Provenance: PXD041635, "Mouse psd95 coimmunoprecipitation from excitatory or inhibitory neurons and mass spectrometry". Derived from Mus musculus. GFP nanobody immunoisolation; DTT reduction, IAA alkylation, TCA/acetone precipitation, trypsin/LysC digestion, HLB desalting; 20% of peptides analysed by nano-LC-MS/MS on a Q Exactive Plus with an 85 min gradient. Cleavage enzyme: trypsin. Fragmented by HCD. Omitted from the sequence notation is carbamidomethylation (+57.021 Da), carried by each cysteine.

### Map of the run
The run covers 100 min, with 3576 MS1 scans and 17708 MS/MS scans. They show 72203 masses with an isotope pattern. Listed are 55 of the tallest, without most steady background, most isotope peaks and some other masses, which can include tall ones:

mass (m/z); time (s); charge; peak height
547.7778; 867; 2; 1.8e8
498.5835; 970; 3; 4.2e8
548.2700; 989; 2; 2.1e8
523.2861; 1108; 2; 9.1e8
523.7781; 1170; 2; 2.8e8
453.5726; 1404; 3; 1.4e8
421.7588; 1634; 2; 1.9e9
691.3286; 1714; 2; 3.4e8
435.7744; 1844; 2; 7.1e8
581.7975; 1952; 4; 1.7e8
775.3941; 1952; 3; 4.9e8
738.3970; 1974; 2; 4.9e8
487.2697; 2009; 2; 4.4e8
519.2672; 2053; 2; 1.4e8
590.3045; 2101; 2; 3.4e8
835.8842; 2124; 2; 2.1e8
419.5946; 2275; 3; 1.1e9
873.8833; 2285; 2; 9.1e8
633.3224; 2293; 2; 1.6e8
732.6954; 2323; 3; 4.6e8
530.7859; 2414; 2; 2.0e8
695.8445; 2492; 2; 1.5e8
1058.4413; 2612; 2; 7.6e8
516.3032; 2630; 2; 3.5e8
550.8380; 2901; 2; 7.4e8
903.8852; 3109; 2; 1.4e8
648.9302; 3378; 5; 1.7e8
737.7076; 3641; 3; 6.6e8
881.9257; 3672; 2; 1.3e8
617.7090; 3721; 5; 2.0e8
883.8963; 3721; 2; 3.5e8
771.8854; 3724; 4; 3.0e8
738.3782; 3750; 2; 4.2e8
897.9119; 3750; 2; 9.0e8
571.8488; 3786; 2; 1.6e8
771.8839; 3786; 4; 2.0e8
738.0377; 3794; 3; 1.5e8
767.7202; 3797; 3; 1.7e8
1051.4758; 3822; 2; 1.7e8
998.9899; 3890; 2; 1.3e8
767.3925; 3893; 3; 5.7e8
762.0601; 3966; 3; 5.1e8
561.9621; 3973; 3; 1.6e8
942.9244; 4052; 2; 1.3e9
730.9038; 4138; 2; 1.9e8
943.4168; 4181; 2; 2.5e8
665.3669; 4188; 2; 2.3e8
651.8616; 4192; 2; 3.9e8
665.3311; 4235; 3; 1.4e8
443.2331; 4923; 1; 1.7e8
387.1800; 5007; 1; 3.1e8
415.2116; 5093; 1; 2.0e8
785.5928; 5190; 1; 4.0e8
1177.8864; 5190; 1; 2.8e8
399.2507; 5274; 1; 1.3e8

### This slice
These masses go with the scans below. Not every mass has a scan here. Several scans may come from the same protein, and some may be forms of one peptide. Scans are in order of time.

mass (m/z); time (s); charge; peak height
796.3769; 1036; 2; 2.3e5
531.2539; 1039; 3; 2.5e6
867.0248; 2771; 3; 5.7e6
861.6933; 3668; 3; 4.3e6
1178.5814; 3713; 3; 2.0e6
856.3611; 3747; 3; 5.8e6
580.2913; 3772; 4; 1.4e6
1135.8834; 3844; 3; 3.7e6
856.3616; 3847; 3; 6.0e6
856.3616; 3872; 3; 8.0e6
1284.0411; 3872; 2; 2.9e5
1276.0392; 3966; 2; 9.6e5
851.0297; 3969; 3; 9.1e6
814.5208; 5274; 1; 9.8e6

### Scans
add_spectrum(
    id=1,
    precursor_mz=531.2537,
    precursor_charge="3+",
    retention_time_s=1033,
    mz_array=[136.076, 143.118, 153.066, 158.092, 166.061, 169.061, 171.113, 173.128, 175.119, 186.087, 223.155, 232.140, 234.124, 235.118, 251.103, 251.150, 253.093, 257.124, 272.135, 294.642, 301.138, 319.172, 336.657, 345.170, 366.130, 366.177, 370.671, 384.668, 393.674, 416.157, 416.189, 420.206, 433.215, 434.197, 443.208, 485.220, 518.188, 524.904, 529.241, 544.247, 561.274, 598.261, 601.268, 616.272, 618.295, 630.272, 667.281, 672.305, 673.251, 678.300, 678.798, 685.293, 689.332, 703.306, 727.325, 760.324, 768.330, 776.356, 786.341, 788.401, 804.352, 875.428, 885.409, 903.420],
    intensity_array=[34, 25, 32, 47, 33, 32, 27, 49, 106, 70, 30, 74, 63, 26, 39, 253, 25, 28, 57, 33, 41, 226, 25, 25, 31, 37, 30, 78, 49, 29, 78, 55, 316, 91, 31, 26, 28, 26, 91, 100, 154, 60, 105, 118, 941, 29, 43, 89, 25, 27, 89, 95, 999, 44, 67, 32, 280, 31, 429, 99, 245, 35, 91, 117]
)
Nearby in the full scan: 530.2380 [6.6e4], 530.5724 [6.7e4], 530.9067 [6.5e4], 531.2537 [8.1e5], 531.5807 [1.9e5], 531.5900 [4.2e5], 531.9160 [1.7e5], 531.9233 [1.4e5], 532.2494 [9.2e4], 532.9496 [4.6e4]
Best hit: LHN[Deamidated]YSSTVAGQNSGR (prob. 99%)
Peak labels:
m/z 136.076: immonium Y
m/z 143.118: int(VA-CO)
m/z 158.092: y1-NH3
m/z 171.113: int(VA)
m/z 175.119: y1
m/z 186.087: int(GQ)
m/z 223.155: a2
m/z 232.140: y2
m/z 251.103: int(YS)
m/z 251.150: b2
m/z 253.093: int(HN[Deamidated])
m/z 257.124: int(AGQ)
m/z 272.135: y5-H2O^2
m/z 301.138: y6-NH3^2
m/z 319.172: y3
m/z 336.657: y7-NH3^2
m/z 345.170: y7^2
m/z 366.130: int(N[Deamidated]YS)
m/z 366.177: b3
m/z 393.674: b7-H2O^2
m/z 416.157: int(HN[Deamidated]Y)
m/z 416.189: y4-NH3
m/z 433.215: y4
m/z 443.208: b8-H2O^2
m/z 529.241: b4
m/z 544.247: y5-NH3
m/z 561.274: y5
m/z 598.261: b5-H2O
m/z 601.268: y6-NH3
m/z 616.272: b5
m/z 618.295: y6
m/z 672.305: y7-NH3
m/z 685.293: b6-H2O
m/z 689.332: y7
m/z 703.306: b6
m/z 776.356: a7
m/z 786.341: b7-H2O
m/z 788.401: y8
m/z 804.352: b7
m/z 875.428: a8
m/z 885.409: b8-H2O
m/z 903.420: b8

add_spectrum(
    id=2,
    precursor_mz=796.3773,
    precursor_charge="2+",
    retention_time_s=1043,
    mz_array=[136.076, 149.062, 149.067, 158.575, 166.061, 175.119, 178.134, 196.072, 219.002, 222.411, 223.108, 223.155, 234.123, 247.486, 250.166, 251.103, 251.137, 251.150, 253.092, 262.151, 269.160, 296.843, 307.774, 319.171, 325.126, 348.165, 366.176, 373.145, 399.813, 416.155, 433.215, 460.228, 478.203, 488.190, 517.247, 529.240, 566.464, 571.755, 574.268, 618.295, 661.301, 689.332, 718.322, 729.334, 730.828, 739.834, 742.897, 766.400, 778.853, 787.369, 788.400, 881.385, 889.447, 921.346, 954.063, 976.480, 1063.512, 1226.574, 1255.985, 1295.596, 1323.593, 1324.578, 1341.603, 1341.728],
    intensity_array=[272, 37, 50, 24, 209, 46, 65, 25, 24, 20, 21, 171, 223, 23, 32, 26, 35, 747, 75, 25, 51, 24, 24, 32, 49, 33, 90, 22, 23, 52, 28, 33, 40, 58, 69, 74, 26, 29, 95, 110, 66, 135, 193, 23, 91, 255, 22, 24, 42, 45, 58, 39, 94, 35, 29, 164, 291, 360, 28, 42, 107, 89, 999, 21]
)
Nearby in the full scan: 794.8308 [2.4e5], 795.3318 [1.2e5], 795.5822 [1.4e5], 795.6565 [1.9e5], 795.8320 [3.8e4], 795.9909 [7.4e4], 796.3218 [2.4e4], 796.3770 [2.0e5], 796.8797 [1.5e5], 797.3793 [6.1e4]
The same neutral mass as scan 1, at another charge and at about the same time. The peaks in common include that scan's b3, b4, y1, y3, y4, y6, y7 and y8.
Best hit: LHN[Deamidated]YSSTVAGQNSGR (prob. 99%)
Peak labels:
m/z 136.076: immonium Y
m/z 175.119: y1
m/z 223.108: int(YS-CO)
m/z 223.155: a2
m/z 251.103: int(YS)
m/z 251.150: b2
m/z 253.092: int(HN[Deamidated])
m/z 319.171: y3
m/z 348.165: b3-H2O
m/z 366.176: b3
m/z 416.155: int(HN[Deamidated]Y)
m/z 433.215: y4
m/z 529.240: b4
m/z 571.755: b11-NH3^2
m/z 618.295: y6
m/z 689.332: y7
m/z 730.828: y14-H2O^2
m/z 739.834: y14^2
m/z 787.369: prec-H2O^2
m/z 788.400: y8
m/z 889.447: y9
m/z 976.480: y10
m/z 1063.512: y11
m/z 1226.574: y12
m/z 1323.593: y13-H2O
m/z 1324.578: y13-NH3
m/z 1341.603: y13

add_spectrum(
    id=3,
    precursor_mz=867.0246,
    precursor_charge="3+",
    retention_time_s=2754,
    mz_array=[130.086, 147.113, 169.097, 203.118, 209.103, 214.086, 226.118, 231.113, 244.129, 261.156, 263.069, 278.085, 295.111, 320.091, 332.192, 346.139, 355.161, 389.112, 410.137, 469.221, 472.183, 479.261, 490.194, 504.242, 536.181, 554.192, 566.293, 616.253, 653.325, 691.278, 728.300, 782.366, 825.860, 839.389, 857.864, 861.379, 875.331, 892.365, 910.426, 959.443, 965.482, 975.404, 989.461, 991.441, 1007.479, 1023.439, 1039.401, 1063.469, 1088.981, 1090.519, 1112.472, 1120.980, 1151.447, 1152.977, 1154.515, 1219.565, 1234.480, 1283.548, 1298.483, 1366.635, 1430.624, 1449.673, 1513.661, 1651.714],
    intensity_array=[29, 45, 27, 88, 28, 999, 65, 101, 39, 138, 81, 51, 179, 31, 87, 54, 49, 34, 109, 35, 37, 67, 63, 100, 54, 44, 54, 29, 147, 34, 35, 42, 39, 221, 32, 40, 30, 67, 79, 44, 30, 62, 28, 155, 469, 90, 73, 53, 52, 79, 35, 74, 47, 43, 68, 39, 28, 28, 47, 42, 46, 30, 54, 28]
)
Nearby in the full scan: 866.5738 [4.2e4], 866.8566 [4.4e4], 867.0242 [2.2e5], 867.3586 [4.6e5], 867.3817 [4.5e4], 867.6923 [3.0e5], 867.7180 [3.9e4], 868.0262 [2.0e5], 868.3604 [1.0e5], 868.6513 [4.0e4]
Best hit: FM[Oxidation]DGSPYAHM[Dioxidation]FEMPAGESSFANK (prob. 50%); FM[Oxidation]DGSPYAHMFEM[Dioxidation]PAGESSFANK (prob. 35%)
These differ only in where the modification sits.
Peak labels (best match):
m/z 130.086: y1-NH3
m/z 147.113: y1
m/z 169.097: int(PA)
m/z 209.103: int(AH)
m/z 226.118: int(PAG)
m/z 231.113: b2-CH4SO
m/z 244.129: y2-NH3
m/z 261.156: y2
m/z 263.069: int(M[Oxidation]D)
m/z 295.111: b2
m/z 320.091: int(M[Oxidation]DG)
m/z 332.192: y3
m/z 346.139: b3-CH4SO
m/z 355.161: int(PAGE)
m/z 410.137: b3
m/z 469.221: int(PYAH)
m/z 479.261: y4
m/z 490.194: b5-CH4SO
m/z 504.242: y10^2
m/z 536.181: b5-H2O
m/z 554.192: b5
m/z 566.293: y5
m/z 653.325: y6
m/z 782.366: y7
m/z 839.389: y8
m/z 857.864: y15^2
m/z 910.426: y9
m/z 989.461: y10-H2O
m/z 1007.479: y10
m/z 1023.439: y18^2
m/z 1152.977: y21^2

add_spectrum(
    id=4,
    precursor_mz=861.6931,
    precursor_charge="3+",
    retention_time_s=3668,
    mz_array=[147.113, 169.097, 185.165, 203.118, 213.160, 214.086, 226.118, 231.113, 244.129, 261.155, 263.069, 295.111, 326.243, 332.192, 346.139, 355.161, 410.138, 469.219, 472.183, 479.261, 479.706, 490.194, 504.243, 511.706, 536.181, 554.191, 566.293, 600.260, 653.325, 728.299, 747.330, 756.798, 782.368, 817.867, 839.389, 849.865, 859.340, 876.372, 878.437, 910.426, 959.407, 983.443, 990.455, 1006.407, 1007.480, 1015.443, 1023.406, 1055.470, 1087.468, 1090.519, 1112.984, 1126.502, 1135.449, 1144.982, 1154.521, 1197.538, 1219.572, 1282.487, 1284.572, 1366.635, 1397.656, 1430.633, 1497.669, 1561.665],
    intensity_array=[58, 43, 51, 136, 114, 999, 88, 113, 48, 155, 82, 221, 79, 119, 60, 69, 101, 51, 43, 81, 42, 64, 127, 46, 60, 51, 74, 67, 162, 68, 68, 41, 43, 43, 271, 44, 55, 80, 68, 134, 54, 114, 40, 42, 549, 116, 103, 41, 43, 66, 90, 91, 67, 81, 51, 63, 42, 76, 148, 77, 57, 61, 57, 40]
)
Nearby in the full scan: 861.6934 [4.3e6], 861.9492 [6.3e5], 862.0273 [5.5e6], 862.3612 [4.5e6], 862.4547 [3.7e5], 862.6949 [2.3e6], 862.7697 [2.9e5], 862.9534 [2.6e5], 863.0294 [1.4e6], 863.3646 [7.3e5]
Best hit: FM[Oxidation]DGSPYAHMFEM[Oxidation]PAGESSFANK (prob. 95%)
Peak labels:
m/z 147.113: y1
m/z 169.097: int(PA)
m/z 226.118: int(PAG)
m/z 231.113: b2-CH4SO
m/z 244.129: y2-NH3
m/z 261.155: y2
m/z 263.069: int(M[Oxidation]D)
m/z 295.111: b2
m/z 332.192: y3
m/z 346.139: b3-CH4SO
m/z 355.161: int(PAGE)
m/z 410.138: b3
m/z 469.219: int(PYAH)
m/z 479.261: y4
m/z 490.194: b5-CH4SO
m/z 504.243: y10^2
m/z 511.706: b9^2
m/z 536.181: b5-H2O
m/z 554.191: b5
m/z 566.293: y5
m/z 600.260: int(PYAHM)
m/z 653.325: y6
m/z 747.330: int(PYAHMF)
m/z 782.368: y7
m/z 817.867: y15-CH4SO^2
m/z 839.389: y8
m/z 849.865: y15^2
m/z 876.372: y16-H2O^2
m/z 910.426: y9
m/z 983.443: y18-CH4SO^2
m/z 990.455: y10-NH3
m/z 1007.480: y10
m/z 1015.443: y18^2
m/z 1055.470: y20-CH4SO^2
m/z 1087.468: y20^2
m/z 1090.519: y11-CH4SO
m/z 1112.984: y21-CH4SO^2
m/z 1144.982: y21^2
m/z 1154.521: y11
m/z 1366.635: y13-CH4SO
m/z 1430.633: y13
m/z 1497.669: y14-CH4SO
m/z 1561.665: y14

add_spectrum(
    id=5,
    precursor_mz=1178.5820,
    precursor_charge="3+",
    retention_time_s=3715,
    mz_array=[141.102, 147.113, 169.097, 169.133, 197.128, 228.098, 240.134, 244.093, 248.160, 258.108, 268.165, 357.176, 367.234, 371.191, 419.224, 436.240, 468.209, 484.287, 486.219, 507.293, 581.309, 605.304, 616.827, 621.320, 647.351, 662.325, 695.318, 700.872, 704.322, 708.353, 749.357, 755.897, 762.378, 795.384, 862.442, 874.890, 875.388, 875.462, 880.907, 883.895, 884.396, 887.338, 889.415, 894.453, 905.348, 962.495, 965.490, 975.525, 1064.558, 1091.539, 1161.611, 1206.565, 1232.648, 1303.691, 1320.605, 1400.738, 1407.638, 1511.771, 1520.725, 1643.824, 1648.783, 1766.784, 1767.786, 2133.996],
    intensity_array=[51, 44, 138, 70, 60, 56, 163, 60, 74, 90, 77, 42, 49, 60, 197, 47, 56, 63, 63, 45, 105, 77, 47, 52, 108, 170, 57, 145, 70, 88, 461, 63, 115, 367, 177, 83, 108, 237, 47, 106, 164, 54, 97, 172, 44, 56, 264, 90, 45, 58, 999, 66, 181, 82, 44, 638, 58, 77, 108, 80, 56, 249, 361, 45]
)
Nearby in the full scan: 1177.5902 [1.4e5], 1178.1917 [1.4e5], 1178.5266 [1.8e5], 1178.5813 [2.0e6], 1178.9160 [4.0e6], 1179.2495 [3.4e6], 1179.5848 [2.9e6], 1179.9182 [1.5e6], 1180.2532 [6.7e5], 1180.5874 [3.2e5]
Best hit: KAGNLYDISEDNSLQELDQPAAPVAVSSNASTTK (prob. 99%)
Peak labels:
m/z 141.102: int(PA-CO)
m/z 147.113: y1
m/z 169.097: int(PA)
m/z 169.133: int(PV-CO)
m/z 197.128: int(PV)
m/z 240.134: b3-NH3
m/z 244.093: int(DQ)
m/z 248.160: y2
m/z 258.108: int(QE)
m/z 268.165: int(APV)
m/z 357.176: int(LDQ)
m/z 367.234: int(PVAV)
m/z 371.191: int(LQE)
m/z 436.240: y4
m/z 484.287: b5
m/z 486.219: int(QELD)
m/z 507.293: int(PAAPVA)
m/z 581.309: y12^2
m/z 616.827: y13^2
m/z 621.320: y6
m/z 647.351: b6
m/z 695.318: b13-H2O^2
m/z 700.872: y15^2
m/z 704.322: b13^2
m/z 708.353: y7
m/z 755.897: y16-H2O^2
m/z 762.378: b7
m/z 795.384: y8
m/z 875.462: b8
m/z 880.907: b16-NH3^2
m/z 889.415: b16^2
m/z 894.453: y9
m/z 962.495: b9
m/z 965.490: y10
m/z 1064.558: y11
m/z 1091.539: b10
m/z 1161.611: y12
m/z 1206.565: b11
m/z 1232.648: y13
m/z 1303.691: y14
m/z 1320.605: b12
m/z 1400.738: y15
m/z 1407.638: b13
m/z 1511.771: y16-NH3
m/z 1520.725: b14
m/z 1643.824: y17
m/z 1648.783: b15
m/z 2133.996: b19

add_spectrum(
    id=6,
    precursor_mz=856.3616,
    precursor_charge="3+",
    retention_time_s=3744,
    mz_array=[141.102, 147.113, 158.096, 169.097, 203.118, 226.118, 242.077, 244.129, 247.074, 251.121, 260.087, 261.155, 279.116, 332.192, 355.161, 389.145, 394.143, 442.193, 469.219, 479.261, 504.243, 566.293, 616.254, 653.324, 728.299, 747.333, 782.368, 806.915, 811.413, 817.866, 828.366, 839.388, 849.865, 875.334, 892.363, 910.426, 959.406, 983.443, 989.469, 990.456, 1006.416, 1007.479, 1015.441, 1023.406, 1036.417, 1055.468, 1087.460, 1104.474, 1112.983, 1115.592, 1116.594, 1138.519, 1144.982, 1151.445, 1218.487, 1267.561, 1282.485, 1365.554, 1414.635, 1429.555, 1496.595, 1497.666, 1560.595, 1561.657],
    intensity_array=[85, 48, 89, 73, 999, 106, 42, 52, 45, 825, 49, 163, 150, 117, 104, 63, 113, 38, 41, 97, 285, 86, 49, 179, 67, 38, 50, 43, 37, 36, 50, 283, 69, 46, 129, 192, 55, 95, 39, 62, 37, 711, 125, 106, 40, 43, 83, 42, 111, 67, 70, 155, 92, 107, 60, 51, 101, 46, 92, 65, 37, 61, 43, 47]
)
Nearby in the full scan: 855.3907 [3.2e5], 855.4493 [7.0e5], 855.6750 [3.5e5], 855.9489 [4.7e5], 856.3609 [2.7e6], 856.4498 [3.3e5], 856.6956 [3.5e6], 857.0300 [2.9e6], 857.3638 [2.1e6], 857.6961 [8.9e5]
Compared with scan 4, the neutral mass is about 15.99 Da lighter. Shared peaks include that scan's y9, y10, y10^2, y14, y15^2, y18^2, y20^2 and y21^2. Moved by the same mass: scan 4's b2 to 279.116, b3 to 394.143, y11 to 1138.519, y13 to 1414.635.
Best hit: FMDGSPYAHM[Oxidation]FEMPAGESSFANK (prob. 99%)
Peak labels:
m/z 141.102: int(PA-CO)
m/z 147.113: y1
m/z 169.097: int(PA)
m/z 226.118: int(PAG)
m/z 242.077: int(DGS-H2O)
m/z 244.129: y2-NH3
m/z 247.074: int(MD)
m/z 251.121: a2
m/z 260.087: int(DGS)
m/z 261.155: y2
m/z 279.116: b2
m/z 332.192: y3
m/z 355.161: int(PAGE)
m/z 394.143: b3
m/z 442.193: int(PAGES)
m/z 469.219: int(PYAH)
m/z 479.261: y4
m/z 504.243: y10^2
m/z 566.293: y5
m/z 616.254: int(PYAHM[Oxidation])
m/z 653.324: y6
m/z 782.368: y7
m/z 817.866: y15-CH4SO^2
m/z 839.388: y8
m/z 849.865: y15^2
m/z 910.426: y9
m/z 983.443: y18-CH4SO^2
m/z 989.469: y10-H2O
m/z 990.456: y10-NH3
m/z 1006.416: b9
m/z 1007.479: y10
m/z 1015.441: y18^2
m/z 1055.468: y20-CH4SO^2
m/z 1087.460: y20^2
m/z 1112.983: y21-CH4SO^2
m/z 1138.519: y11
m/z 1144.982: y21^2
m/z 1267.561: y12
m/z 1365.554: b12-CH4SO
m/z 1414.635: y13
m/z 1429.555: b12
m/z 1496.595: b13-CH4SO
m/z 1497.666: y14-CH4SO
m/z 1560.595: b13
m/z 1561.657: y14

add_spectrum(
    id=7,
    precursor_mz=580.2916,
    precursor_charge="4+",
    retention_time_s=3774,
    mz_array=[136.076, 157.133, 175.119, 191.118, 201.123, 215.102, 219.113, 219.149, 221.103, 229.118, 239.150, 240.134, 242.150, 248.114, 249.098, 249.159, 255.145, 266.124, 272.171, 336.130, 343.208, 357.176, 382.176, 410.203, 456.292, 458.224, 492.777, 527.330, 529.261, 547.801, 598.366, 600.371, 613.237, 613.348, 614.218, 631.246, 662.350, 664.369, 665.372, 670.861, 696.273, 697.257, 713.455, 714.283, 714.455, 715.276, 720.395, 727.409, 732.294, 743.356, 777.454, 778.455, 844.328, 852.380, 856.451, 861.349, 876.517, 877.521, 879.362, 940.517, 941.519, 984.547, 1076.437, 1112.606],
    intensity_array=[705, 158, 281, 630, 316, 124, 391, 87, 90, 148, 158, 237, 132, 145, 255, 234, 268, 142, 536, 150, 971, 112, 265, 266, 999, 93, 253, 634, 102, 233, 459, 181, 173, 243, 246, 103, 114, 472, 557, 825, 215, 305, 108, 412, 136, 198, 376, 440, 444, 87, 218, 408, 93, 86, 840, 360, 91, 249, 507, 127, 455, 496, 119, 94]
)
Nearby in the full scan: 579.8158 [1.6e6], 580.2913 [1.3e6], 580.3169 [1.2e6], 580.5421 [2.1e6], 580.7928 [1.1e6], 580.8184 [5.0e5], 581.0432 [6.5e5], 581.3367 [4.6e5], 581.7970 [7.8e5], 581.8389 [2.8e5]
Best hit: QHSYDTFVDLQKEEAALAPR (prob. 99%)
Peak labels:
m/z 136.076: immonium Y
m/z 175.119: y1
m/z 201.123: int(DL-CO)
m/z 215.102: int(VD)
m/z 229.118: int(DL)
m/z 242.150: int(LQ)
m/z 248.114: b2-H2O
m/z 249.098: b2-NH3
m/z 255.145: y2-NH3
m/z 266.124: b2
m/z 272.171: y2
m/z 336.130: b3-NH3
m/z 343.208: y3
m/z 357.176: int(DLQ)
m/z 456.292: y4
m/z 458.224: int(KEEA)
m/z 492.777: y9^2
m/z 527.330: y5
m/z 547.801: y10-H2O^2
m/z 598.366: y6
m/z 613.237: b5-H2O
m/z 613.348: y11^2
m/z 614.218: b5-NH3
m/z 631.246: b5
m/z 662.350: y12-NH3^2
m/z 670.861: y12^2
m/z 714.283: b6-H2O
m/z 720.395: y13^2
m/z 727.409: y7
m/z 732.294: b6
m/z 852.380: b14-NH3^2
m/z 856.451: y8
m/z 861.349: b7-H2O
m/z 879.362: b7
m/z 984.547: y9
m/z 1076.437: b9-NH3
m/z 1112.606: y10

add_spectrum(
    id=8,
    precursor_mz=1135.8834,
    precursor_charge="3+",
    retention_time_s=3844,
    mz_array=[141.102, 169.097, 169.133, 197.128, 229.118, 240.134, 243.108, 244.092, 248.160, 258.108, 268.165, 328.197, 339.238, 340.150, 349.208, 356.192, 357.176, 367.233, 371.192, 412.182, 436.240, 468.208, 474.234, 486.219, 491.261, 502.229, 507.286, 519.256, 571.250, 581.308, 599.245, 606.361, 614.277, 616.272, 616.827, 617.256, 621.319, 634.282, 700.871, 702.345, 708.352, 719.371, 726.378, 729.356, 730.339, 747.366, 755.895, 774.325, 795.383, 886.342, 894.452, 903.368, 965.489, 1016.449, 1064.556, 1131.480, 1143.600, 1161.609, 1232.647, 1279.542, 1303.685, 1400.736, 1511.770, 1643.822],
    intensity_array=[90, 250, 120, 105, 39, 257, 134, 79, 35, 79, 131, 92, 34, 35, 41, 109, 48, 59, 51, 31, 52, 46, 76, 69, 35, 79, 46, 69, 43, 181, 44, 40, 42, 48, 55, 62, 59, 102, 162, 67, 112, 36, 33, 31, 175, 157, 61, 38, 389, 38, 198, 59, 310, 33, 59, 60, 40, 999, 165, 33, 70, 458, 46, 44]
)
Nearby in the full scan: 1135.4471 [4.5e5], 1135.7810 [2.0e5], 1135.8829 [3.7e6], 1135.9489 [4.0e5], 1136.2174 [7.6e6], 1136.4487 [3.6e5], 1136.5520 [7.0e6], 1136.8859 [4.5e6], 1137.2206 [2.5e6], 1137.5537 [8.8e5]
Against scan 5, the neutral mass is about 128.10 Da lighter. Recurring here: scan 5's y12, y12^2, y13, y13^2, y14, y15, y15^2 and y17. Shifted by that mass: that scan's b5 to 356.192 (b4 here), b6 to 519.256 (b5 here), b7 to 634.282 (b6 here), b8 to 747.366 (b7 here), b13 to 1279.542 (b12 here).
Best hit: AGNLYDISEDNSLQELDQPAAPVAVSSNASTTK (prob. 99%)
Peak labels:
m/z 141.102: int(PA-CO)
m/z 169.097: int(PA)
m/z 169.133: int(PV-CO)
m/z 197.128: int(PV)
m/z 229.118: int(DI)
m/z 240.134: int(PAA)
m/z 243.108: b3
m/z 244.092: int(DQ)
m/z 248.160: y2
m/z 258.108: int(QE)
m/z 268.165: int(APV)
m/z 328.197: a4
m/z 349.208: y3
m/z 356.192: b4
m/z 357.176: int(LDQ)
m/z 367.233: int(PVAV)
m/z 371.192: int(LQE)
m/z 412.182: int(DQPA)
m/z 436.240: y4
m/z 486.219: int(QELD)
m/z 491.261: a5
m/z 502.229: b5-NH3
m/z 519.256: b5
m/z 581.308: y12^2
m/z 616.272: b6-H2O
m/z 616.827: y13^2
m/z 617.256: b6-NH3
m/z 621.319: y6
m/z 634.282: b6
m/z 700.871: y15^2
m/z 708.352: y7
m/z 719.371: a7
m/z 729.356: b7-H2O
m/z 730.339: b7-NH3
m/z 747.366: b7
m/z 755.895: y16-H2O^2
m/z 795.383: y8
m/z 894.452: y9
m/z 965.489: y10
m/z 1064.556: y11
m/z 1143.600: y12-H2O
m/z 1161.609: y12
m/z 1232.647: y13
m/z 1279.542: b12
m/z 1303.685: y14
m/z 1400.736: y15
m/z 1511.770: y16-NH3
m/z 1643.822: y17

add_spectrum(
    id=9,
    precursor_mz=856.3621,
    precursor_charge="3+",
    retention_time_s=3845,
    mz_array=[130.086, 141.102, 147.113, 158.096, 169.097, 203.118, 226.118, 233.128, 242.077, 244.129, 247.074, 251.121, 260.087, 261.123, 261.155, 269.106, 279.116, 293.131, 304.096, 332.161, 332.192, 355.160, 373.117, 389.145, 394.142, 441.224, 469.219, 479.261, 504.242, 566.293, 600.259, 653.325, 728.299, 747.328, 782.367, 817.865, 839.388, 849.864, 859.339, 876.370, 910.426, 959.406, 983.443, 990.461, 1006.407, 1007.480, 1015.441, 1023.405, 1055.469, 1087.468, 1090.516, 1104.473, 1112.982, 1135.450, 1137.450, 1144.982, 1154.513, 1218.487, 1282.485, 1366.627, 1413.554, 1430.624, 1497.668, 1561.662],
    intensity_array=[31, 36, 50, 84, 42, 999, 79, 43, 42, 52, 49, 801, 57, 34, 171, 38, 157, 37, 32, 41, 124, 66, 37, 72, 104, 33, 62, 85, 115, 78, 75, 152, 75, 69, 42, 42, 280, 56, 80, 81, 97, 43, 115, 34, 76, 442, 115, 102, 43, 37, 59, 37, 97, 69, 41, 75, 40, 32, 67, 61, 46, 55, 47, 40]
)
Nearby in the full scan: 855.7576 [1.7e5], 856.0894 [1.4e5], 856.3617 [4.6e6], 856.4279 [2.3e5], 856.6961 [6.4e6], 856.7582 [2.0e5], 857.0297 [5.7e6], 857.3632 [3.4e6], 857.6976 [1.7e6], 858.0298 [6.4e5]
Same precursor as scan 6, but 2 min later. A modification may sit on another residue here, which would move the fragments between the two sites. Recurring here: scan 6's y9, y10, y10^2, y14, y15^2, y18^2, y20^2 and y21^2.
Best hit: FMDGSPYAHMFEM[Oxidation]PAGESSFANK (prob. 99%)
Peak labels:
m/z 130.086: y1-NH3
m/z 141.102: int(PA-CO)
m/z 147.113: y1
m/z 169.097: int(PA)
m/z 226.118: int(PAG)
m/z 233.128: int(PY-CO)
m/z 242.077: int(DGS-H2O)
m/z 244.129: y2-NH3
m/z 247.074: int(MD)
m/z 251.121: a2
m/z 260.087: int(DGS)
m/z 261.123: int(PY)
m/z 261.155: y2
m/z 269.106: int(HM)
m/z 279.116: b2
m/z 304.096: int(MDG)
m/z 332.161: int(PYA)
m/z 332.192: y3
m/z 355.160: int(PAGE)
m/z 394.142: b3
m/z 469.219: int(PYAH)
m/z 479.261: y4
m/z 504.242: y10^2
m/z 566.293: y5
m/z 600.259: int(PYAHM)
m/z 653.325: y6
m/z 747.328: int(PYAHMF)
m/z 782.367: y7
m/z 817.865: y15-CH4SO^2
m/z 839.388: y8
m/z 849.864: y15^2
m/z 876.370: y16-H2O^2
m/z 910.426: y9
m/z 983.443: y18-CH4SO^2
m/z 1006.407: b9
m/z 1007.480: y10
m/z 1015.441: y18^2
m/z 1055.469: y20-CH4SO^2
m/z 1087.468: y20^2
m/z 1090.516: y11-CH4SO
m/z 1112.982: y21-CH4SO^2
m/z 1137.450: b10
m/z 1144.982: y21^2
m/z 1154.513: y11
m/z 1366.627: y13-CH4SO
m/z 1413.554: b12
m/z 1430.624: y13
m/z 1497.668: y14-CH4SO
m/z 1561.662: y14

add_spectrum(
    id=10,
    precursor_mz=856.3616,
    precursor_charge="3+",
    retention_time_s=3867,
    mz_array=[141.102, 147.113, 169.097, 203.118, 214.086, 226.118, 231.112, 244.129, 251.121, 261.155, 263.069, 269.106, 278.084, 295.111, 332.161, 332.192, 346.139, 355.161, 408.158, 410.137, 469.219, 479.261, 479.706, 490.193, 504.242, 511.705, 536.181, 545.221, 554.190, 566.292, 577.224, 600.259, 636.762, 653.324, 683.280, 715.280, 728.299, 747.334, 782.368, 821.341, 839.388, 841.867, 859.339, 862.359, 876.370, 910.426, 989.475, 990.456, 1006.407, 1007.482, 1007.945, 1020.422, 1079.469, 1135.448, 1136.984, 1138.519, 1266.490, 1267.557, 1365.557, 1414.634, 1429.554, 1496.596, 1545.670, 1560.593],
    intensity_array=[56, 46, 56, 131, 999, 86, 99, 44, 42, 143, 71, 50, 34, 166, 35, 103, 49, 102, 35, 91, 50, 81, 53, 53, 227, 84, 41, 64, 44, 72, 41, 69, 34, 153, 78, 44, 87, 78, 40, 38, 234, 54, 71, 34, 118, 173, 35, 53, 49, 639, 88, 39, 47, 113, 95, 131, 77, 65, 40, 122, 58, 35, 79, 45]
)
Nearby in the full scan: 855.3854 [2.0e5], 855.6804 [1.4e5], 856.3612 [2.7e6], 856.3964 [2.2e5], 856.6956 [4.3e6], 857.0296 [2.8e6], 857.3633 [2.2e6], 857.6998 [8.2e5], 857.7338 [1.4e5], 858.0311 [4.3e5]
The same precursor as scan 6, but 2 min later. A modification may sit on another residue here, which would move the fragments between the two sites. Shared peaks include that scan's y7, y8, y9, y10, y10^2, y11, y12 and y13.
Best hit: FM[Oxidation]DGSPYAHMFEMPAGESSFANK (prob. 99%)
Peak labels:
m/z 141.102: int(PA-CO)
m/z 147.113: y1
m/z 169.097: int(PA)
m/z 226.118: int(PAG)
m/z 231.112: b2-CH4SO
m/z 244.129: y2-NH3
m/z 261.155: y2
m/z 263.069: int(M[Oxidation]D)
m/z 269.106: int(HM)
m/z 295.111: b2
m/z 332.161: int(PYA)
m/z 332.192: y3
m/z 346.139: b3-CH4SO
m/z 355.161: int(PAGE)
m/z 408.158: int(MFE)
m/z 410.137: b3
m/z 469.219: int(PYAH)
m/z 479.261: y4
m/z 490.193: b5-CH4SO
m/z 504.242: y10^2
m/z 511.705: b9^2
m/z 536.181: b5-H2O
m/z 545.221: int(HMFE)
m/z 554.190: b5
m/z 566.292: y5
m/z 577.224: b10^2
m/z 600.259: int(PYAHM)
m/z 653.324: y6
m/z 715.280: b12^2
m/z 782.368: y7
m/z 821.341: b8-CH4SO
m/z 839.388: y8
m/z 841.867: y15^2
m/z 910.426: y9
m/z 989.475: y10-H2O
m/z 990.456: y10-NH3
m/z 1007.482: y10
m/z 1079.469: y20^2
m/z 1136.984: y21^2
m/z 1138.519: y11
m/z 1267.557: y12
m/z 1365.557: b12-CH4SO
m/z 1414.634: y13
m/z 1429.554: b12
m/z 1496.596: b13-CH4SO
m/z 1545.670: y14
m/z 1560.593: b13

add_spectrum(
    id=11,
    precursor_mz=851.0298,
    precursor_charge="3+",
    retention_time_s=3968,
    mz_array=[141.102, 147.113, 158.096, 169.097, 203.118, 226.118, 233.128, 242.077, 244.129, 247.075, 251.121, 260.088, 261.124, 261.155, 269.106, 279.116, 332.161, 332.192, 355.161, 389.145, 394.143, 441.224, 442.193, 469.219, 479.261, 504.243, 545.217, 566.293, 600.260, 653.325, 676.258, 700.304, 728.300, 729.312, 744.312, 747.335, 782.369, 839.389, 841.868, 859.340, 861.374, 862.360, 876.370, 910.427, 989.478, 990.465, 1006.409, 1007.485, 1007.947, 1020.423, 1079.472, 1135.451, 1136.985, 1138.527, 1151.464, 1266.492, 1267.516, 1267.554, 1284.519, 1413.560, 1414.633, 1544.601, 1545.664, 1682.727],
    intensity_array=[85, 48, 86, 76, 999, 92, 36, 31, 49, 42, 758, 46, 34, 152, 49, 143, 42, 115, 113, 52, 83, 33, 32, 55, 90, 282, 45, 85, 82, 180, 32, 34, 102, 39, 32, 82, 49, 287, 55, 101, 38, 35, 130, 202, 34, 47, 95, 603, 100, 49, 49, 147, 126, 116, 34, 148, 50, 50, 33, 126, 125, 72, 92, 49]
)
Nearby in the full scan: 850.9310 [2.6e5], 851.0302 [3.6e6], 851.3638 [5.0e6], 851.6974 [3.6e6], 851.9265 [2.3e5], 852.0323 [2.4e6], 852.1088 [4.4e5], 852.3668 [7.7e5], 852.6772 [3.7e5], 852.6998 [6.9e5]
Compared with scan 6, this peptide measures about 16.00 Da lighter. The peaks in common include scan 6's y7, y8, y9, y10, y10^2, y11, y12 and y13. Shifted by that mass, divided by the ion's charge: scan 6's b12 to 1413.560, b13 to 1544.601, y14 to 1545.664, y15^2 to 841.868, y20^2 to 1079.472.
Best hit: FMDGSPYAHMFEMPAGESSFANK (prob. 99%)
Peak labels:
m/z 141.102: int(PA-CO)
m/z 147.113: y1
m/z 169.097: int(PA)
m/z 226.118: int(PAG)
m/z 233.128: int(PY-CO)
m/z 242.077: int(DGS-H2O)
m/z 244.129: y2-NH3
m/z 247.075: int(MD)
m/z 251.121: a2
m/z 260.088: int(DGS)
m/z 261.124: int(PY)
m/z 261.155: y2
m/z 269.106: int(HM)
m/z 279.116: b2
m/z 332.161: int(PYA)
m/z 332.192: y3
m/z 355.161: int(PAGE)
m/z 394.143: b3
m/z 442.193: int(PAGES)
m/z 469.219: int(PYAH)
m/z 479.261: y4
m/z 504.243: y10^2
m/z 545.217: int(HMFE)
m/z 566.293: y5
m/z 600.260: int(PYAHM)
m/z 653.325: y6
m/z 782.369: y7
m/z 839.389: y8
m/z 841.868: y15^2
m/z 910.427: y9
m/z 989.478: y10-H2O
m/z 1006.409: b9
m/z 1007.485: y10
m/z 1079.472: y20^2
m/z 1136.985: y21^2
m/z 1138.527: y11
m/z 1267.554: y12
m/z 1284.519: b11
m/z 1413.560: b12
m/z 1414.633: y13
m/z 1544.601: b13
m/z 1545.664: y14
m/z 1682.727: y15

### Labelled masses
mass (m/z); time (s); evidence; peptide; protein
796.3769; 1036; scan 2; LHN[Deamidated]YSSTVAGQNSGR; Grin2b
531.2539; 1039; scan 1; LHN[Deamidated]YSSTVAGQNSGR; Grin2b
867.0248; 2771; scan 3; FM[Oxidation]DGSPYAHM[Dioxidation]FEMPAGESSFANK (site uncertain); Grin2b
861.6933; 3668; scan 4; FM[Oxidation]DGSPYAHMFEM[Oxidation]PAGESSFANK; Grin2b
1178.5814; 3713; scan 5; KAGNLYDISEDNSLQELDQPAAPVAVSSNASTTK; Grin2b
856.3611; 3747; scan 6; FMDGSPYAHM[Oxidation]FEMPAGESSFANK; Grin2b
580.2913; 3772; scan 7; QHSYDTFVDLQKEEAALAPR; Grin2b
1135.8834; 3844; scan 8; AGNLYDISEDNSLQELDQPAAPVAVSSNASTTK; Grin2b
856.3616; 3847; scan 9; FMDGSPYAHMFEM[Oxidation]PAGESSFANK; Grin2b
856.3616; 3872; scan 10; FM[Oxidation]DGSPYAHMFEMPAGESSFANK; Grin2b
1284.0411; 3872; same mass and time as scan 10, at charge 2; FM[Oxidation]DGSPYAHMFEMPAGESSFANK; Grin2b
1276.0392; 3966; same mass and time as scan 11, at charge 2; FMDGSPYAHMFEMPAGESSFANK; Grin2b
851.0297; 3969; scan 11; FMDGSPYAHMFEMPAGESSFANK; Grin2b
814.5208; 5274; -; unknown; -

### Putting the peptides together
- Scans 1, 2, 3, 4, 5, 6, 7, 8, 9, 10 and 11: 5 peptides of Glutamate receptor ionotropic, NMDA 2B (Grin2b, Q01097). These scans cover residues 1222-1236, 1247-1280, 1301-1320 and 1330-1352 of its 1482 residues.